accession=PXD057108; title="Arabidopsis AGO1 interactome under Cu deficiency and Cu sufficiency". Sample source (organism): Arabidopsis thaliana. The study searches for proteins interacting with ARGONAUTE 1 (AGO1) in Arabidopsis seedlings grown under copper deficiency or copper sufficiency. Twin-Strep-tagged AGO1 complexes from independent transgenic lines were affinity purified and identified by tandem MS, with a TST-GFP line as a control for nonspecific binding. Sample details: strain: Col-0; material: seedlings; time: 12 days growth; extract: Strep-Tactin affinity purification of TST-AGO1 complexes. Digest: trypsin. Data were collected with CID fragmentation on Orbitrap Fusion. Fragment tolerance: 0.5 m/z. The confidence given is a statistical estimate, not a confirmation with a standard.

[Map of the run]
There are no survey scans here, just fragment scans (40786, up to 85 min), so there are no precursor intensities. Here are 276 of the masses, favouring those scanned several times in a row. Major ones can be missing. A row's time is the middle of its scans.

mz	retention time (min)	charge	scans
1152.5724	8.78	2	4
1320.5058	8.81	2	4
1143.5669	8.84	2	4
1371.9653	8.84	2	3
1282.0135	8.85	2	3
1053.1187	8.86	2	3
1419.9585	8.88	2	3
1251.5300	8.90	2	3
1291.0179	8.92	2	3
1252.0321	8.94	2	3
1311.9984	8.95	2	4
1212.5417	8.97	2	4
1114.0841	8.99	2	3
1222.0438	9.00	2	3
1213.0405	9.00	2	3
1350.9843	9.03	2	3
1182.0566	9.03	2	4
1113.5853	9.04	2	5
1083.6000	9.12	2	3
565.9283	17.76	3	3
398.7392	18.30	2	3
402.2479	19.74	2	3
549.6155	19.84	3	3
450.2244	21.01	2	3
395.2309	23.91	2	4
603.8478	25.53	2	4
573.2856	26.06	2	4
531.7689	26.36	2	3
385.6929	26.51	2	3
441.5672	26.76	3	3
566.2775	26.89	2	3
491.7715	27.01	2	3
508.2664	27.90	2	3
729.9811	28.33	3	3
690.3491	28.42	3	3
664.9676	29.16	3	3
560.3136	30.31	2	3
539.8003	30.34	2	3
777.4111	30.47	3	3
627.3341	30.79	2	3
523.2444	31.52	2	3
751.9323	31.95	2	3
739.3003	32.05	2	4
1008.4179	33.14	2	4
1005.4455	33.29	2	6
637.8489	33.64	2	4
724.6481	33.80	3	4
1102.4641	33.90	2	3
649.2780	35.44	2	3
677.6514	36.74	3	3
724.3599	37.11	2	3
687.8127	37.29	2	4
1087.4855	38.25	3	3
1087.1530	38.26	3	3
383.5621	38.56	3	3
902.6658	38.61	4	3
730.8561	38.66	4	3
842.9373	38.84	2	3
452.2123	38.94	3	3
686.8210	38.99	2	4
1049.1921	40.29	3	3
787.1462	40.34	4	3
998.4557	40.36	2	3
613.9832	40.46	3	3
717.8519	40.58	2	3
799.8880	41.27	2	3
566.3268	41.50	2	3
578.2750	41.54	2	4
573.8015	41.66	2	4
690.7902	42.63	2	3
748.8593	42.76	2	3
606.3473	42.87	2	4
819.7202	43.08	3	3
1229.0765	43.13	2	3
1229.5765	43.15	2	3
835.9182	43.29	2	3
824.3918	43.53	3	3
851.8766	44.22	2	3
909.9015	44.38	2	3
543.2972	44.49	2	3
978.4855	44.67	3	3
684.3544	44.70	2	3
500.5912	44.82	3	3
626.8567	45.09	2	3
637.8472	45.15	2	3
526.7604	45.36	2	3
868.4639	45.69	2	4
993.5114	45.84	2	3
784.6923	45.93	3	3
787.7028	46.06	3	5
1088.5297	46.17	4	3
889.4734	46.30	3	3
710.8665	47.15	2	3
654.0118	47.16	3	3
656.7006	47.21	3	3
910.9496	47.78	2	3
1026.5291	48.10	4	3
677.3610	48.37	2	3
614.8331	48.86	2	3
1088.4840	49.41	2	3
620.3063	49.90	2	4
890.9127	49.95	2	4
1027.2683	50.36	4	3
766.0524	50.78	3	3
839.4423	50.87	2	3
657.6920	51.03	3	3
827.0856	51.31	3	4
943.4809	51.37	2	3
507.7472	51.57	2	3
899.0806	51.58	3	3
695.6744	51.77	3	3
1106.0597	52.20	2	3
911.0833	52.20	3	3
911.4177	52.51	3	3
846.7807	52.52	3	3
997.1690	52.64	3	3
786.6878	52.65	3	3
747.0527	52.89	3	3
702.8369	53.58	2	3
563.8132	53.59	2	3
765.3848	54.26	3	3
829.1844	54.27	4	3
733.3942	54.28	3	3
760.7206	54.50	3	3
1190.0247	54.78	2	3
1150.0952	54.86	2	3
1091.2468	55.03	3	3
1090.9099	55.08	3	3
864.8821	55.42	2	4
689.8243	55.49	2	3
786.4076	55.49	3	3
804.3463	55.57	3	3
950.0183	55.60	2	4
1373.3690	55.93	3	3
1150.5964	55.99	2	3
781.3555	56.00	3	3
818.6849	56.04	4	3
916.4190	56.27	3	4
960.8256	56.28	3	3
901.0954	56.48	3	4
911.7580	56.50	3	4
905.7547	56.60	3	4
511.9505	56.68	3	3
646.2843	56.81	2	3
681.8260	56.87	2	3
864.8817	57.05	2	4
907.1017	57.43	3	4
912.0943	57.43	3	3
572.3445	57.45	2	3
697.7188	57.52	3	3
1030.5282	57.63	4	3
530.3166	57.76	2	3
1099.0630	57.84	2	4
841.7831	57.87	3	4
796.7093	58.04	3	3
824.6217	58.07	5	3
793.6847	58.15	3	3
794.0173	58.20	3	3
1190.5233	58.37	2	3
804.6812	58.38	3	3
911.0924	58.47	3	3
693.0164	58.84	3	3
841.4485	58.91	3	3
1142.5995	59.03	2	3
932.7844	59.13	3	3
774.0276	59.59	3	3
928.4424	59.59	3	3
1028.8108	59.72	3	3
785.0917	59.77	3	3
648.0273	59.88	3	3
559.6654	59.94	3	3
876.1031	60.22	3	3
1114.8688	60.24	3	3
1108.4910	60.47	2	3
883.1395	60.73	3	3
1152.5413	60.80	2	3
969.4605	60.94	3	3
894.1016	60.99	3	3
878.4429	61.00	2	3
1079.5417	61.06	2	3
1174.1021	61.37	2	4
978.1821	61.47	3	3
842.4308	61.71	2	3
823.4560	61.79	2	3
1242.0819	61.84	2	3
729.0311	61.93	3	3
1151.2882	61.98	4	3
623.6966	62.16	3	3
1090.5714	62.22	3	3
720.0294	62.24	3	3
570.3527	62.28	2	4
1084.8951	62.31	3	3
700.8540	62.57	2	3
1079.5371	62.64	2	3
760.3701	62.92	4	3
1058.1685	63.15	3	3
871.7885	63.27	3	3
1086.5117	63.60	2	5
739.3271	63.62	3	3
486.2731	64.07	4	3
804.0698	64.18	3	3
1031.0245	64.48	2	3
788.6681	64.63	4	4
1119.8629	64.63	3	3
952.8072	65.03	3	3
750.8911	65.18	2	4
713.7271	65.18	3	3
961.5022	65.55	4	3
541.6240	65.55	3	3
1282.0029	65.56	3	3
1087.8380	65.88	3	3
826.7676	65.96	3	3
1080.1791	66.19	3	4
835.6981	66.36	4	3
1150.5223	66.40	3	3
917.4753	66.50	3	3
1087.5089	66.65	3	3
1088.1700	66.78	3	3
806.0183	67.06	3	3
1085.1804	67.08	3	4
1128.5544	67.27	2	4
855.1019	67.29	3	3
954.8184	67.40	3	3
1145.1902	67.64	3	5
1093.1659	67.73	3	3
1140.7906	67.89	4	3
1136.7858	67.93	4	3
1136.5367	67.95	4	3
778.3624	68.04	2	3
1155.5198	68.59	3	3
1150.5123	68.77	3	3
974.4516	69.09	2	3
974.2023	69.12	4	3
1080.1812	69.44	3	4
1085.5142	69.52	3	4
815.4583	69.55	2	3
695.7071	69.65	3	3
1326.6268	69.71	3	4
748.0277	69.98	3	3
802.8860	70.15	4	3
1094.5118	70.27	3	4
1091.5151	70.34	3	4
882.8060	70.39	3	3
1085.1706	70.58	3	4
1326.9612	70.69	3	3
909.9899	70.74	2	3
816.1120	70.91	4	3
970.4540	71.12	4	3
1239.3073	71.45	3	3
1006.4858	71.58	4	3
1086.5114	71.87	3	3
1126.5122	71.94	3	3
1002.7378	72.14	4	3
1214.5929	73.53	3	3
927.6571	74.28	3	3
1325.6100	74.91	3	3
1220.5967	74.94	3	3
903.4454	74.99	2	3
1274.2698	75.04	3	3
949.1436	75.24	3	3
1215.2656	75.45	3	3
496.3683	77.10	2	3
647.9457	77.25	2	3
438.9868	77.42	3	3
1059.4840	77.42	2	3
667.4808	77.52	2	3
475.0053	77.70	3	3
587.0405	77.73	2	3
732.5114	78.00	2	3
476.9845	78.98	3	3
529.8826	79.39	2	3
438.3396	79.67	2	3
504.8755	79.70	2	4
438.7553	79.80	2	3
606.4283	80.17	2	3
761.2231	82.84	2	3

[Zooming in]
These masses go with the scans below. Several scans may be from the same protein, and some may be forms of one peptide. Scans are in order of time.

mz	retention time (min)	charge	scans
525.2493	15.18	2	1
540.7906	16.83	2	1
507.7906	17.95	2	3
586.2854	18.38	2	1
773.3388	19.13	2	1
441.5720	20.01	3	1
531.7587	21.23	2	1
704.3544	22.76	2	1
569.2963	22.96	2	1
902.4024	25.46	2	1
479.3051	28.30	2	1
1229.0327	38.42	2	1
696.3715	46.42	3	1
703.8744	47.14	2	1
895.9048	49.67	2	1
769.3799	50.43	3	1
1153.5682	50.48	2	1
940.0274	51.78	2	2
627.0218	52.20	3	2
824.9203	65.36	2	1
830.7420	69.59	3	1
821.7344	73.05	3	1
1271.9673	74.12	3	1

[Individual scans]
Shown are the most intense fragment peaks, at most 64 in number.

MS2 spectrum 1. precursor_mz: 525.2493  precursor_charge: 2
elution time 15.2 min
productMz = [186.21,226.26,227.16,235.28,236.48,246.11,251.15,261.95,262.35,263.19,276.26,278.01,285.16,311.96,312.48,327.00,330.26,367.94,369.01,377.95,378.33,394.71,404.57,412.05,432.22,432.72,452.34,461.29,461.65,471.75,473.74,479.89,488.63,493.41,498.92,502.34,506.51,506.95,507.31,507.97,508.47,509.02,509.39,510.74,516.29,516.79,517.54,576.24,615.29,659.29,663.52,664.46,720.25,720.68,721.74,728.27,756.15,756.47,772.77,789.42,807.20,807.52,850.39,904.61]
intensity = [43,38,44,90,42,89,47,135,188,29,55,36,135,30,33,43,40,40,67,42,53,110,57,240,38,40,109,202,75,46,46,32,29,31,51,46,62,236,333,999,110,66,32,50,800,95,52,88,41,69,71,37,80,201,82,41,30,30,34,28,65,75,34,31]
ID: GAGGSGSGSGVEK
Chance of being right: 99%
Protein: Gb|AAF19572.1 (Q9FF64)
Peaks accounted for:
m/z 186.21: b3
m/z 276.26: y2
m/z 330.26: b5
m/z 432.22: y4
m/z 461.29: y11²⁺
m/z 502.34: y5-NH3
m/z 516.29: prec-H2O²⁺
m/z 576.24: y6
m/z 663.52: y7
m/z 664.46: y7 isotope
m/z 720.68: y8
m/z 721.74: y8 isotope
m/z 756.47: b11-H2O
m/z 789.42: y9-H2O
m/z 807.52: y9
m/z 904.61: y11-NH3

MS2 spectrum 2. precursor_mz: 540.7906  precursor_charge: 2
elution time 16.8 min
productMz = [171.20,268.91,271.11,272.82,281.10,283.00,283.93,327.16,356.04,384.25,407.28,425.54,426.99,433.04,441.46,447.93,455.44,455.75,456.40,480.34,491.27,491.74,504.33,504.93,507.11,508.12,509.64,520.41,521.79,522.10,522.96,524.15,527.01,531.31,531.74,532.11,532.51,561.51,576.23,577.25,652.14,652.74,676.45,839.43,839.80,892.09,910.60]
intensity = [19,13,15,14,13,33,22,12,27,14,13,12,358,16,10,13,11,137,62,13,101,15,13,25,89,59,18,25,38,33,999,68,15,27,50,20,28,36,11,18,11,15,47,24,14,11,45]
ID: VAAYDKTQGK
Chance of being right: 99%
Protein: ATP sulfurylase 1, chloroplastic (APS1, Q9LIK9) (or a close relative)
Peaks accounted for:
m/z 455.75: y8²⁺
m/z 491.27: y9²⁺
m/z 520.41: b5
m/z 561.51: y5
m/z 676.45: y6
m/z 839.43: y7
m/z 910.60: y8

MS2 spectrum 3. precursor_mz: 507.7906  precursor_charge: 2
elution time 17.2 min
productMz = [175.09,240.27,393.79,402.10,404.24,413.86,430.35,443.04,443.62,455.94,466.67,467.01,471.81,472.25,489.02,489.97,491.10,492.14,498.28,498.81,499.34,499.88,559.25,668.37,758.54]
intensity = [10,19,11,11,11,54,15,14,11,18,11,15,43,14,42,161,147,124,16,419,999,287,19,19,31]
ID: QKAQEIAAR
Chance of being right: 99%
Protein: K Homology domain-containing protein (C24_LOCUS8841, A0A5S9X187)
Peaks accounted for:
m/z 498.81: prec-H2O²⁺
m/z 758.54: y7

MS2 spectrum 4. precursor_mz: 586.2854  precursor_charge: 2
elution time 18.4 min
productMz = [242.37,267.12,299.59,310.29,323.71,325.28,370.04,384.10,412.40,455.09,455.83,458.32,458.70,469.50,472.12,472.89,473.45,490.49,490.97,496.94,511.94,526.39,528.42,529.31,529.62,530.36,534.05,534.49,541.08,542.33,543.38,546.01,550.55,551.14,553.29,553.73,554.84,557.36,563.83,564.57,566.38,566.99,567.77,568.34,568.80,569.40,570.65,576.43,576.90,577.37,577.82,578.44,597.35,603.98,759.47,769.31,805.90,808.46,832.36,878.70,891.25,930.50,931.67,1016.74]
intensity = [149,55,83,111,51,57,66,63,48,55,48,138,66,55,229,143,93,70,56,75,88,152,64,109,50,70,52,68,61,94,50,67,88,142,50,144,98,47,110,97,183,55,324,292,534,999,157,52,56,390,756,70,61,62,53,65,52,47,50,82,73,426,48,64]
ID: IKVESSDEQH
Chance of being right: 95%
Protein: Probable E3 ubiquitin-protein ligase LUL3 (LUL3, Q84ME1)
Peaks accounted for:
m/z 242.37: b2
m/z 267.12: y2-NH3
m/z 557.36: b5
m/z 577.37: prec-H2O²⁺
m/z 597.35: y5-H2O
m/z 759.47: b7
m/z 930.50: y8
m/z 931.67: y8 isotope

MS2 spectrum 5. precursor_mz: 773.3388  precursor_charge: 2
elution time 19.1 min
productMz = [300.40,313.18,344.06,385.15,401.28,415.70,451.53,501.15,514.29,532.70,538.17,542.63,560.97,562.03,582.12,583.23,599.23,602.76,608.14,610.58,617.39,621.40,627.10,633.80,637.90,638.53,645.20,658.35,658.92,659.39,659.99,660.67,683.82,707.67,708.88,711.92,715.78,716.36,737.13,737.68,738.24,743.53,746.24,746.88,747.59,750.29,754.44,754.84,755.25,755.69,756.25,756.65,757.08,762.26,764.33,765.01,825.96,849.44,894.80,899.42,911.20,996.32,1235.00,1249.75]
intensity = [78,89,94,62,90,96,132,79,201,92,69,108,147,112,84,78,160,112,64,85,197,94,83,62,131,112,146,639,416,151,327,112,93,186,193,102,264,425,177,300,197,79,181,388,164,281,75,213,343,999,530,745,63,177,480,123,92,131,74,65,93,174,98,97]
ID: not identified

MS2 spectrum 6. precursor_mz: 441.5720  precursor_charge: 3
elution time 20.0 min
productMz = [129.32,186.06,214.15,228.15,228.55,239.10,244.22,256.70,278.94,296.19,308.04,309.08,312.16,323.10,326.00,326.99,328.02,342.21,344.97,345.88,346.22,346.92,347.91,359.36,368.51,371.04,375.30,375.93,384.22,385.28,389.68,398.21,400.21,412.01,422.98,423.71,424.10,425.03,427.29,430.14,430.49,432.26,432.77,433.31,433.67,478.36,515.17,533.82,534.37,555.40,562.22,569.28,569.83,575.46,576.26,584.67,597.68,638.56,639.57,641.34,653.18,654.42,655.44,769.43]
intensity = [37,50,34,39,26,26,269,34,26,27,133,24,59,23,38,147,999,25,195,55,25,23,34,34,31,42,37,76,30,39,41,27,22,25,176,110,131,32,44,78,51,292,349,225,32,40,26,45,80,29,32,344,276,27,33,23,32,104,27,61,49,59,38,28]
ID: GKAIGKDVDYEK
Chance of being right: 90%
Protein: ATP-dependent zinc metalloprotease FTSH 5, chloroplastic (FTSH5, Q9FH02)
Peaks accounted for:
m/z 326.99: b7-H2O²⁺ or y5²⁺
m/z 422.98: y11³⁺
m/z 427.29: b5
m/z 555.40: b6
m/z 569.28: y10²⁺
m/z 769.43: b8

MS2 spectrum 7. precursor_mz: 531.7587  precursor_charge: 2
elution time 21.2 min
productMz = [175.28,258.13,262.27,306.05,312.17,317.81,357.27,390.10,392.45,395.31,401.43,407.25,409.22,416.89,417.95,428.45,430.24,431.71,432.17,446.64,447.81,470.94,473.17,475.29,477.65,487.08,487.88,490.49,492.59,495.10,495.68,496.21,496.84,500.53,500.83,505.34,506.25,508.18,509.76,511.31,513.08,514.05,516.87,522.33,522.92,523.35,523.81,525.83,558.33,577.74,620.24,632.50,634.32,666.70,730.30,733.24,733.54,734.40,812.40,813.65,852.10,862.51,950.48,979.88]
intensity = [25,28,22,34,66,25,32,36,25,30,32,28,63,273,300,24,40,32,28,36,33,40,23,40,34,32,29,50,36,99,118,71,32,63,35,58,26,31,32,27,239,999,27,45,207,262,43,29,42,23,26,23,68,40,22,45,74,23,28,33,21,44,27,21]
ID: LSEVESENR
Chance of being right: 99%
Protein: Protein CASP (CASP, Q9LS42)
Peaks accounted for:
m/z 175.28: y1
m/z 312.17: b3-H2O
m/z 417.95: y3
m/z 505.34: y4
m/z 506.25: y4 isotope
m/z 522.92: prec-H2O²⁺
m/z 558.33: b5
m/z 634.32: y5
m/z 862.51: y7

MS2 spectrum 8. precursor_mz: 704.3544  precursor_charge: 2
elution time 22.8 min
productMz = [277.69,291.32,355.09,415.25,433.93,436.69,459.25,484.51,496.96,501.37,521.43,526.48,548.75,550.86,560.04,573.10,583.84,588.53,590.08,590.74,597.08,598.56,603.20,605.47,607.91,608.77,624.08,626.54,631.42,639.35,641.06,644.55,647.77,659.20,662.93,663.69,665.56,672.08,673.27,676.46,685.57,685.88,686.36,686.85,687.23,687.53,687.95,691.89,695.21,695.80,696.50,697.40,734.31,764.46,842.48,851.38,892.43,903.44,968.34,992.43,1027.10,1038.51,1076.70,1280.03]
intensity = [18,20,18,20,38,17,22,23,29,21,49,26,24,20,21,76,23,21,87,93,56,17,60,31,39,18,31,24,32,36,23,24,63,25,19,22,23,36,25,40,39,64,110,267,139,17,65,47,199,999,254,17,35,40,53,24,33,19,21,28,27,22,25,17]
ID: QASELDKDVTSSK
Chance of being right: 90%
Protein: Paired amphipathic helix protein Sin3-like 4 (SNL4, O04539)
Peaks accounted for:
m/z 496.96: y9²⁺
m/z 501.37: a5
m/z 521.43: y5
m/z 695.80: prec-H2O²⁺
m/z 764.46: y7
m/z 968.34: b9-H2O
m/z 992.43: y9

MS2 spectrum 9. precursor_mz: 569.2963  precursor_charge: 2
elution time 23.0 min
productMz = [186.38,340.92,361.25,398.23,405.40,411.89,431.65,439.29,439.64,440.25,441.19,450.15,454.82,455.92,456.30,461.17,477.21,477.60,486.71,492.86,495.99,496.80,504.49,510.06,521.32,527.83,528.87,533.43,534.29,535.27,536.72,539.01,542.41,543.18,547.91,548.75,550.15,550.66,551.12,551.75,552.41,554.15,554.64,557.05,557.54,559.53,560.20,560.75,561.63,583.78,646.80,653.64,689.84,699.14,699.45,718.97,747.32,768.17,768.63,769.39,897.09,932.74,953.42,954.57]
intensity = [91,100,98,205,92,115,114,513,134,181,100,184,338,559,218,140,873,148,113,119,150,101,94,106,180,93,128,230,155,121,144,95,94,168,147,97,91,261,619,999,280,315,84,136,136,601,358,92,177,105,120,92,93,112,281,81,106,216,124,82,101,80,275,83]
ID: AIGKDVDYEK
Chance of being right: 99%
Protein: ATP-dependent zinc metalloprotease FTSH 5, chloroplastic (FTSH5, Q9FH02)
Peaks accounted for:
m/z 439.29: y3
m/z 477.21: y8²⁺
m/z 554.15: y4
m/z 560.20: prec-H2O²⁺
m/z 699.45: b7
m/z 768.17: y6
m/z 953.42: y8
m/z 954.57: y8 isotope

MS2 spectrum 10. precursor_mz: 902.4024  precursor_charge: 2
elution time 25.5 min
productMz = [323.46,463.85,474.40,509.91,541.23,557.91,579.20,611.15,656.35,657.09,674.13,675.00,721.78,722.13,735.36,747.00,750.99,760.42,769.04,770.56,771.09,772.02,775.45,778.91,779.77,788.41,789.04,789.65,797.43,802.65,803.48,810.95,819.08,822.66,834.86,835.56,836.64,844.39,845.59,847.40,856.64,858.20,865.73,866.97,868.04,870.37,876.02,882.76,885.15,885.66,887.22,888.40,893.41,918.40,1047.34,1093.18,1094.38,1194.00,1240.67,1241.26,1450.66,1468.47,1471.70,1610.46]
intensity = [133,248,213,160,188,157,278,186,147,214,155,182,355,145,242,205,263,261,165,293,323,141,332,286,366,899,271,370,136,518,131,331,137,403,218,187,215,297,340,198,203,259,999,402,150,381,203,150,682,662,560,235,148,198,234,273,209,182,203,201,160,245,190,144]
ID: VFGDQKQDSSTTSSSTE
Chance of being right: 90%
Protein: UDP-glucuronic acid decarboxylase 4 (UXS4, Q8S8T4)
Peaks accounted for:
m/z 611.15: y6
m/z 750.99: y14²⁺
m/z 775.45: a7
m/z 779.77: y15²⁺
m/z 893.41: prec-H2O²⁺
m/z 918.40: b8
m/z 1450.66: b14-H2O
m/z 1468.47: b14

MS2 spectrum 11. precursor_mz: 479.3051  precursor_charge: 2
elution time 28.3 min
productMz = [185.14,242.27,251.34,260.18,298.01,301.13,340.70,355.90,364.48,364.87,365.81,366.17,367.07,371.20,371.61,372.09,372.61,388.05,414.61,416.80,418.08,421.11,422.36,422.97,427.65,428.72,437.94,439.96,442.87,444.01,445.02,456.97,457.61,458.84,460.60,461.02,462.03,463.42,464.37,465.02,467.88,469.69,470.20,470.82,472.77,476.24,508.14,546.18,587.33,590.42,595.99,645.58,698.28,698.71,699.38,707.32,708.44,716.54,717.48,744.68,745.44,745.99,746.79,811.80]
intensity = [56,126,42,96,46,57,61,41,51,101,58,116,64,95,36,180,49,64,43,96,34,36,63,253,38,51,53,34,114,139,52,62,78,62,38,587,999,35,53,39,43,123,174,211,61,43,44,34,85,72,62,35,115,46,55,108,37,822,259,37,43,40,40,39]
ID: IKEVVEIK
Chance of being right: 99%
Protein: Protein CASP (CASP, Q9LS42)
Peaks accounted for:
m/z 242.27: b2
m/z 260.18: y2
m/z 371.20: b3
m/z 372.09: y3-NH3
m/z 422.97: y7²⁺
m/z 587.33: y5
m/z 698.28: b6
m/z 716.54: y6
m/z 717.48: y6 isotope

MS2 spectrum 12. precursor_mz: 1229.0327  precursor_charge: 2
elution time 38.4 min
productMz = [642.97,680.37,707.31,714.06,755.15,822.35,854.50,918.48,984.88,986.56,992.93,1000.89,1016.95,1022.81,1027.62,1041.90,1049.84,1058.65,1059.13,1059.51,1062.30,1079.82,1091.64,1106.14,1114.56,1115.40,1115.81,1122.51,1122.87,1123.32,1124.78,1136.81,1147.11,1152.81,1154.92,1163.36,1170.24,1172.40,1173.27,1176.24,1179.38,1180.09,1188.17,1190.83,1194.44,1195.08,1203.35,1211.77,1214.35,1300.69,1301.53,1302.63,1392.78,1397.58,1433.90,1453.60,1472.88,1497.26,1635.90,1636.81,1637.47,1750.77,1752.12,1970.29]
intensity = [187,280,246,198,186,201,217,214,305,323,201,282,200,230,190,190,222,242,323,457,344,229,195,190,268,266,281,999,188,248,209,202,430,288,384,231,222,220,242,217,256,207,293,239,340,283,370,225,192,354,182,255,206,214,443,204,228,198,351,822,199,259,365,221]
ID: VDNGASYDYGDNKGFSSYPSEGK
Chance of being right: 90%
Protein: K Homology domain-containing protein (C24_LOCUS8841, A0A5S9X187)
Peaks accounted for:
m/z 680.37: y6
m/z 707.31: b7
m/z 822.35: b8
m/z 854.50: y8
m/z 1000.89: y18²⁺
m/z 1058.65: y10
m/z 1300.69: y12
m/z 1301.53: y12 isotope
m/z 1472.88: y14
m/z 1635.90: y15
m/z 1750.77: y16

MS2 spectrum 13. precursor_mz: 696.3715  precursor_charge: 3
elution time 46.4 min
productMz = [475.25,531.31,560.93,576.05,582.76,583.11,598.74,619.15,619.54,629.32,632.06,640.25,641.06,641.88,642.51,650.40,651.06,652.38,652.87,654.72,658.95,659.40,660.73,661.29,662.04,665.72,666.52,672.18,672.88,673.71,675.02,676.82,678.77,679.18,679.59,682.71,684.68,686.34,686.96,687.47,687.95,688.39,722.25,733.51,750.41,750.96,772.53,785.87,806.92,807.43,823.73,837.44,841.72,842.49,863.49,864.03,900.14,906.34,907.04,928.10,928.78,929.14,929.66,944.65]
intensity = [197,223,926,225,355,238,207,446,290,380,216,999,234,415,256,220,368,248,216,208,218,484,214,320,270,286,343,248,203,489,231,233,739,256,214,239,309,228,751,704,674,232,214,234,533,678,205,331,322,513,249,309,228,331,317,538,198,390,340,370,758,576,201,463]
ID: TMELLKDREQALQDQLR
Chance of being right: 90%
Protein: Protein CASP (CASP, Q9LS42)
Peaks accounted for:
m/z 475.25: b4
m/z 531.31: y4
m/z 629.32: y10²⁺
m/z 659.40: y5
m/z 686.34: y11²⁺
m/z 750.41: y12²⁺
m/z 772.53: y6
m/z 807.43: y13²⁺
m/z 863.49: y14²⁺
m/z 928.10: y15²⁺

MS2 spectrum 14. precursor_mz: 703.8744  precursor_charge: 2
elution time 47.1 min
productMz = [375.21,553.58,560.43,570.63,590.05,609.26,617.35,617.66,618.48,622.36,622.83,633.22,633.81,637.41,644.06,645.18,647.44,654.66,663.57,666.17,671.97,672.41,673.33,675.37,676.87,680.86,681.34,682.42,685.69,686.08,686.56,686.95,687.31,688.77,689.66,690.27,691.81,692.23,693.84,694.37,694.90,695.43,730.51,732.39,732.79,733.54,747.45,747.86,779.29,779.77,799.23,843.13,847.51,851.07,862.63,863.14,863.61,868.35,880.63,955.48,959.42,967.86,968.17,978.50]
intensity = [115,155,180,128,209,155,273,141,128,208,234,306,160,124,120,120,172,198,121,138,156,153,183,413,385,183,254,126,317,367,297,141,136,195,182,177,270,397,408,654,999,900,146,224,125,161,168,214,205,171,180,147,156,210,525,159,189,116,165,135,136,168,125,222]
ID: VSNKMDPFELVK
Chance of being right: 90%
Protein: Phospho-2-dehydro-3-deoxyheptonate aldolase 1, chloroplastic (DHS1, P29976)
Peaks accounted for:
m/z 560.43: b5
m/z 675.37: b6
m/z 694.90: prec-H2O²⁺
m/z 732.39: y6
m/z 847.51: y7
m/z 978.50: y8

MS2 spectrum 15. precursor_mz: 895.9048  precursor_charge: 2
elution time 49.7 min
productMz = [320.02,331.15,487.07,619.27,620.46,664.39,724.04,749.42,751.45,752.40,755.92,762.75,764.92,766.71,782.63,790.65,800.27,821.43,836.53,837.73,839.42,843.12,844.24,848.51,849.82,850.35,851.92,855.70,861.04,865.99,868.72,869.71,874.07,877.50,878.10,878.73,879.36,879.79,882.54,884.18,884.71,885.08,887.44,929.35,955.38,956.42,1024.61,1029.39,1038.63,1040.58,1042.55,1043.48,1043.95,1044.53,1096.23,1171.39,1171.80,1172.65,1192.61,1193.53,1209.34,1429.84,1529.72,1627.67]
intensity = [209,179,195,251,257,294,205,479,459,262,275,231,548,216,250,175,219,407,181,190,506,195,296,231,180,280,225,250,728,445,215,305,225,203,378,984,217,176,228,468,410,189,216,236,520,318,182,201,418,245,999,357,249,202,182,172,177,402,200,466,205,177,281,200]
ID: YVEDLESGFSSDVESK
Chance of being right: 90%
Protein: Protein CASP (CASP, Q9LS42)
Peaks accounted for:
m/z 620.46: b5
m/z 664.39: y6
m/z 749.42: b6
m/z 751.45: y7
m/z 752.40: y7 isotope
m/z 755.92: y14-H2O²⁺
m/z 764.92: y14²⁺
m/z 836.53: b7
m/z 955.38: y9
m/z 956.42: y9 isotope
m/z 1024.61: y10-H2O
m/z 1040.58: b9
m/z 1042.55: y10
m/z 1043.48: y10 isotope
m/z 1529.72: a14
m/z 1627.67: y15

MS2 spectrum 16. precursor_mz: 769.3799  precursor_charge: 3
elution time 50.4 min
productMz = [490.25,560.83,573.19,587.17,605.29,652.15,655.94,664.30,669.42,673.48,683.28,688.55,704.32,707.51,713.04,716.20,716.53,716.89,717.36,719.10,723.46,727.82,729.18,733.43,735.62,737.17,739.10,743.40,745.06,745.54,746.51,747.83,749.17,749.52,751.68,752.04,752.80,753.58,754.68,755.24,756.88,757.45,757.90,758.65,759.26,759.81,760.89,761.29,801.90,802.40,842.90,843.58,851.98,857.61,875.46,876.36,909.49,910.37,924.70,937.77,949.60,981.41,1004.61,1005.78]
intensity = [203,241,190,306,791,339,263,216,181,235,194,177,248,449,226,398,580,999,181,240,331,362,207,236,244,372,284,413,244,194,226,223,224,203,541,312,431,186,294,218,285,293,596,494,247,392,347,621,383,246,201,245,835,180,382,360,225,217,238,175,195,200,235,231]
ID: VAQHYGLFTTALEGGGVDGSGNR
Chance of being right: 90%
Protein: Gb|AAF19572.1 (Q9FF64)
Peaks accounted for:
m/z 490.25: y5
m/z 605.29: y6
m/z 652.15: b12²⁺
m/z 704.32: y7
m/z 716.53: b13²⁺
m/z 745.06: b14²⁺
m/z 761.29: y8
m/z 801.90: b16²⁺
m/z 875.46: y10
m/z 937.77: b19²⁺
m/z 1004.61: y20²⁺ or y11

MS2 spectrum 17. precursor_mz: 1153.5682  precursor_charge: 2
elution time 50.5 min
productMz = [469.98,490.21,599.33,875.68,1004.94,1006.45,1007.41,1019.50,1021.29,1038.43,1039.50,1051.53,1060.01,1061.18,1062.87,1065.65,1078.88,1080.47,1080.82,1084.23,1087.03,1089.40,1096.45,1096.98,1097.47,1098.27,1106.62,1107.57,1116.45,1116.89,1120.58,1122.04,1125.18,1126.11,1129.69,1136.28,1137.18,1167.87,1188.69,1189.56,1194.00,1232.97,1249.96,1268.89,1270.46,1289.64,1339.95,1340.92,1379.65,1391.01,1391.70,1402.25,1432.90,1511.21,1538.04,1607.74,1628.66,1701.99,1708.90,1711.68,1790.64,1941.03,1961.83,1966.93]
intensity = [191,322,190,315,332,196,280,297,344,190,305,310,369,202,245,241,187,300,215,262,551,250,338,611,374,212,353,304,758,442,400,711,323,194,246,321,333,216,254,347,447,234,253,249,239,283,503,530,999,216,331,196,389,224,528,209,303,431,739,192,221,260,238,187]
ID: VAQHYGLFTTALEGGGVDGSGNR
Chance of being right: 90%
Protein: Gb|AAF19572.1 (Q9FF64)
Peaks accounted for:
m/z 490.21: y5
m/z 599.33: b5
m/z 875.68: y10
m/z 1188.69: y13
m/z 1189.56: b11
m/z 1289.64: y14
m/z 1538.04: y16
m/z 1701.99: b17

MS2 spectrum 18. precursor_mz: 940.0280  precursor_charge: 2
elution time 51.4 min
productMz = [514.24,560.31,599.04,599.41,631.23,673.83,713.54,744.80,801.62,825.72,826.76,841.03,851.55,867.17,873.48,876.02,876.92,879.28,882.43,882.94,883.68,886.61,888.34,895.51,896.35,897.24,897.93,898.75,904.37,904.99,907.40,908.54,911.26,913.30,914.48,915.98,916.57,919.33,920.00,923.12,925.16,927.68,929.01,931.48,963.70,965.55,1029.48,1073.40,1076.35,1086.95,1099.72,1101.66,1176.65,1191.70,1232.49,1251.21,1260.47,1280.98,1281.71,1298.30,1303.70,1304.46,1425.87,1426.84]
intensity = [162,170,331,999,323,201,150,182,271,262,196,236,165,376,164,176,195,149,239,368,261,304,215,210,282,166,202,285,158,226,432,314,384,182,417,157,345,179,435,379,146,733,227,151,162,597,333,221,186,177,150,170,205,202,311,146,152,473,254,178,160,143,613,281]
ID: IQVIPLHLPPGDPTPER
Chance of being right: 90%
Protein: K Homology domain-containing protein (C24_LOCUS8841, A0A5S9X187)
Peaks accounted for:
m/z 599.41: y5
m/z 713.54: y13²⁺
m/z 801.62: b7
m/z 883.68: y16²⁺
m/z 965.55: y9
m/z 1425.87: y13
m/z 1426.84: y13 isotope

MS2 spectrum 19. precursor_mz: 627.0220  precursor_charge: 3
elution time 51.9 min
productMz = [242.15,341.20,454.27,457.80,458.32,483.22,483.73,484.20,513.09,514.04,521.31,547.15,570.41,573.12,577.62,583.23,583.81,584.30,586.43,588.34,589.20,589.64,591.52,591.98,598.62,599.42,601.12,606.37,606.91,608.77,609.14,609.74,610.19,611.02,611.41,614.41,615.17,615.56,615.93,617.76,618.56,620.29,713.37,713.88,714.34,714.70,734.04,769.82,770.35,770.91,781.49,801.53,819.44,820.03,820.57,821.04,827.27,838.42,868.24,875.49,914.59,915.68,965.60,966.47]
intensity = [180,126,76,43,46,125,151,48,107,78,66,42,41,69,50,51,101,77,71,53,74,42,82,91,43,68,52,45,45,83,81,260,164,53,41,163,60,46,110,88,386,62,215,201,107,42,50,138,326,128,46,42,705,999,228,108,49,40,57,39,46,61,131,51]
Same neutral mass as scan 18, in a different charge state. Shared peaks include that scan's b7, y9 and y13²⁺.
ID: IQVIPLHLPPGDPTPER
Chance of being right: 99%
Protein: K Homology domain-containing protein (C24_LOCUS8841, A0A5S9X187)
Peaks accounted for:
m/z 242.15: b2
m/z 341.20: b3
m/z 454.27: b4
m/z 457.80: b8²⁺
m/z 483.73: y9²⁺
m/z 608.77: y11²⁺
m/z 713.37: y13²⁺
m/z 770.35: y14²⁺
m/z 801.53: b7
m/z 819.44: y15²⁺
m/z 914.59: b8
m/z 965.60: y9
m/z 966.47: y9 isotope

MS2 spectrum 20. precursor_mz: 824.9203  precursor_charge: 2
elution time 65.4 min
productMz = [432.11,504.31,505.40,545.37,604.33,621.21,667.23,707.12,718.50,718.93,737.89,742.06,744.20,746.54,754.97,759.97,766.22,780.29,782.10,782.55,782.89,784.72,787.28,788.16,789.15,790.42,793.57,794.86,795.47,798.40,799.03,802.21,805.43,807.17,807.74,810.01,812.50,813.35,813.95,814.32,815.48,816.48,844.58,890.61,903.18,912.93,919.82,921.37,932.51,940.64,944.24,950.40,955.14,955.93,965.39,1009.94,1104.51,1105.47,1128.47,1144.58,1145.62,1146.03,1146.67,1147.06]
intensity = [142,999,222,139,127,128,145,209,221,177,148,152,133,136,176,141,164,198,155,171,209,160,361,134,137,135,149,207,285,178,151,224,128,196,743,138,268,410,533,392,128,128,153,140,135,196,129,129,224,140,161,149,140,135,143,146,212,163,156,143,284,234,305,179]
ID: NVFAIGDITDVPEMK
Chance of being right: 90%
Protein: FAD/NAD(P)-binding domain-containing protein (At3g44190, A0A654FCJ9)
Peaks accounted for:
m/z 504.31: y4
m/z 505.40: y4 isotope
m/z 545.37: b5
m/z 718.50: y6 or y13²⁺
m/z 812.50: b8-H2O
m/z 932.51: y8
m/z 1104.51: y10
m/z 1105.47: y10 isotope
m/z 1145.62: b11

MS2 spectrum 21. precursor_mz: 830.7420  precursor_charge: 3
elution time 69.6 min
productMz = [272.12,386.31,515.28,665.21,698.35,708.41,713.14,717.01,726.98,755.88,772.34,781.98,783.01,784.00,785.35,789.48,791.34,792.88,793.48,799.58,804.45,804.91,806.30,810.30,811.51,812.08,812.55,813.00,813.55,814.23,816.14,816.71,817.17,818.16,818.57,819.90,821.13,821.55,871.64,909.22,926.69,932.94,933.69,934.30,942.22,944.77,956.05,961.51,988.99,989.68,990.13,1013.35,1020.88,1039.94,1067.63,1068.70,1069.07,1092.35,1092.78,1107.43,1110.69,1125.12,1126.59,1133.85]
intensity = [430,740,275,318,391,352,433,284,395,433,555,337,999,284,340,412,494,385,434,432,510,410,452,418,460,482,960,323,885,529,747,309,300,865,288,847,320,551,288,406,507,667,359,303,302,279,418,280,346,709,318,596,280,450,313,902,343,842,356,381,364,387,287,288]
ID: (+42.01)-AAM(+15.99)SDKEAMVDPFLVEALQNPR
Chance of being right: 65%
Other possibilities: (+42.01)-AAMSDKEAM(+15.99)VDPFLVEALQNPR (prob. 25%)
Localization is not certain.
Protein: Gb|AAF19572.1 (Q9FF64)
Peaks accounted for (first sequence):
m/z 272.12: y2
m/z 386.31: y3
m/z 698.35: y6
m/z 783.01: b14²⁺
m/z 791.34: b7
m/z 926.69: y8
m/z 988.99: b18²⁺

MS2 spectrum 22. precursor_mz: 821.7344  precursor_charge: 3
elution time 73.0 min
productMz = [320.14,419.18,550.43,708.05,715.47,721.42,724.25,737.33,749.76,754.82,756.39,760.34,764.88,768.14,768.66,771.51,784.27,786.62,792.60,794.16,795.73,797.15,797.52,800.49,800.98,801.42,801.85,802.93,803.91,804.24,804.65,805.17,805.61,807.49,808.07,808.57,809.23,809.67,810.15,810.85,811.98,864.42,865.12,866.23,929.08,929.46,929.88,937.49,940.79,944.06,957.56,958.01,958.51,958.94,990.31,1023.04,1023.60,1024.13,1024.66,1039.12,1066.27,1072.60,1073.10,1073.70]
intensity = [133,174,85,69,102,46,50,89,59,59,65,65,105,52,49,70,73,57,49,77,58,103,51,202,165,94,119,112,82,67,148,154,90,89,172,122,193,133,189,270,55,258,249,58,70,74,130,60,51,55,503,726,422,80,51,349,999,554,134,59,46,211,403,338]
ID: DGFVMGEGAGVLVMESLEHAMKR
Chance of being right: 90%
Protein: 3-oxoacyl-[acyl-carrier-protein] synthase I, chloroplastic (KAS1, P52410)
Peaks accounted for:
m/z 320.14: b3
m/z 419.18: b4
m/z 550.43: b5
m/z 771.51: y6
m/z 800.49: y14²⁺
m/z 864.42: b9 or y16²⁺
m/z 929.08: y17²⁺
m/z 957.56: y18²⁺
m/z 1023.04: y19²⁺
m/z 1072.60: y20²⁺

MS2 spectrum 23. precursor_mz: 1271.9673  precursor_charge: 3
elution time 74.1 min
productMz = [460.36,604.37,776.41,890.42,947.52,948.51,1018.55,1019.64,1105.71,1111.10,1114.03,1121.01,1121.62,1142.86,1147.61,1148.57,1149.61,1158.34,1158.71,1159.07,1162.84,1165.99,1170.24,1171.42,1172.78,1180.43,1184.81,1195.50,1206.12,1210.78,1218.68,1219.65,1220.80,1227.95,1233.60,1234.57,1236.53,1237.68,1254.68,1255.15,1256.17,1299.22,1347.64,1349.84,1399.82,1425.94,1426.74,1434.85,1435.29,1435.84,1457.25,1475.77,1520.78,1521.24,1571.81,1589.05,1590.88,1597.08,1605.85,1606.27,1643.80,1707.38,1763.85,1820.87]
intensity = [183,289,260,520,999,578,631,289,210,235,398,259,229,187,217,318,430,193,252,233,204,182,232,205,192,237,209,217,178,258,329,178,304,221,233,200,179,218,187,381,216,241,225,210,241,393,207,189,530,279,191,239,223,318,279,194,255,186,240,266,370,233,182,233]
ID: TVDLTGTPDQISKAEQLITDVLQEAEAGNTAGSGGGGGR
Chance of being right: 90%
Protein: K Homology domain-containing protein (C24_LOCUS8841, A0A5S9X187)
Peaks accounted for:
m/z 460.36: y6
m/z 604.37: y8
m/z 776.41: y10
m/z 890.42: y11
m/z 947.52: y12
m/z 948.51: y12 isotope
m/z 1018.55: y13
m/z 1019.64: y13 isotope
m/z 1114.03: b21²⁺
m/z 1147.61: y14
m/z 1170.24: b22²⁺
m/z 1218.68: y15
m/z 1219.65: y15 isotope
m/z 1220.80: y26-H2O²⁺
m/z 1347.64: y16
m/z 1399.82: a14
m/z 1475.77: y17
m/z 1571.81: y18-NH3
m/z 1597.08: b31-H2O²⁺
m/z 1763.85: b36²⁺
m/z 1820.87: b38²⁺

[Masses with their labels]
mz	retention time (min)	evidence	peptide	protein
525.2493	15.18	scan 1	GAGGSGSGSGVEK	Gb|AAF19572.1 (Q9FF64)
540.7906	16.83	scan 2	VAAYDKTQGK	APS1 (or a close relative)
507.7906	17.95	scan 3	QKAQEIAAR	K Homology domain-containing protein (A0A5S9X187)
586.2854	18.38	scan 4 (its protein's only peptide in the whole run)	IKVESSDEQH	LUL3 (rests on one peptide)
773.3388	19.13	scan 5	no label	-
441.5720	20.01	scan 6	GKAIGKDVDYEK	FTSH5
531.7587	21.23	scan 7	LSEVESENR	CASP
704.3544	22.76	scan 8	QASELDKDVTSSK	SNL4
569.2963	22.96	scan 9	AIGKDVDYEK	FTSH5
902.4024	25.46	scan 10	VFGDQKQDSSTTSSSTE	UXS4
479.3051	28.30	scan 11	IKEVVEIK	CASP
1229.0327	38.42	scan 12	VDNGASYDYGDNKGFSSYPSEGK	K Homology domain-containing protein (A0A5S9X187)
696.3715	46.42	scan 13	TMELLKDREQALQDQLR	CASP
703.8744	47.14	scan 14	VSNKMDPFELVK	DHS1
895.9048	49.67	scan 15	YVEDLESGFSSDVESK	CASP
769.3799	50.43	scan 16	VAQHYGLFTTALEGGGVDGSGNR	Gb|AAF19572.1 (Q9FF64)
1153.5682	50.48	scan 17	VAQHYGLFTTALEGGGVDGSGNR	Gb|AAF19572.1 (Q9FF64)
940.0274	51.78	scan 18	IQVIPLHLPPGDPTPER	K Homology domain-containing protein (A0A5S9X187)
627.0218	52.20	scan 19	IQVIPLHLPPGDPTPER	K Homology domain-containing protein (A0A5S9X187)
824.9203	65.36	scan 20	NVFAIGDITDVPEMK	FAD/NAD(P)-binding domain-containing protein (A0A654FCJ9)
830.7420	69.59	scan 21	(+42.01)-AAM(+15.99)SDKEAMVDPFLVEALQNPR (site uncertain)	Gb|AAF19572.1 (Q9FF64)
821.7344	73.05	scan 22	DGFVMGEGAGVLVMESLEHAMKR	KAS1
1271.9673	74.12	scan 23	TVDLTGTPDQISKAEQLITDVLQEAEAGNTAGSGGGGGR	K Homology domain-containing protein (A0A5S9X187)

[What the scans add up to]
- Scans 1, 16, 17 and 21: 3 peptides of Gb|AAF19572.1 (Q9FF64). These scans cover residues 2-23, 64-86 and 130-142 of its 343 residues.
- Scans 3, 12, 18, 19 and 23: 4 peptides of K Homology domain-containing protein (C24_LOCUS8841, A0A5S9X187). These scans cover residues 72-80, 92-114, 183-221 and 263-279 of its 637 residues.
- Scans 6 and 9: 2 peptides of ATP-dependent zinc metalloprotease FTSH 5, chloroplastic (FTSH5, Q9FH02). These scans cover residues 435-446 of its 704 residues.
- Scans 7, 11, 13 and 15: 4 peptides of Protein CASP (CASP, Q9LS42). These scans cover residues 137-145, 186-193, 204-220 and 579-594 of its 689 residues.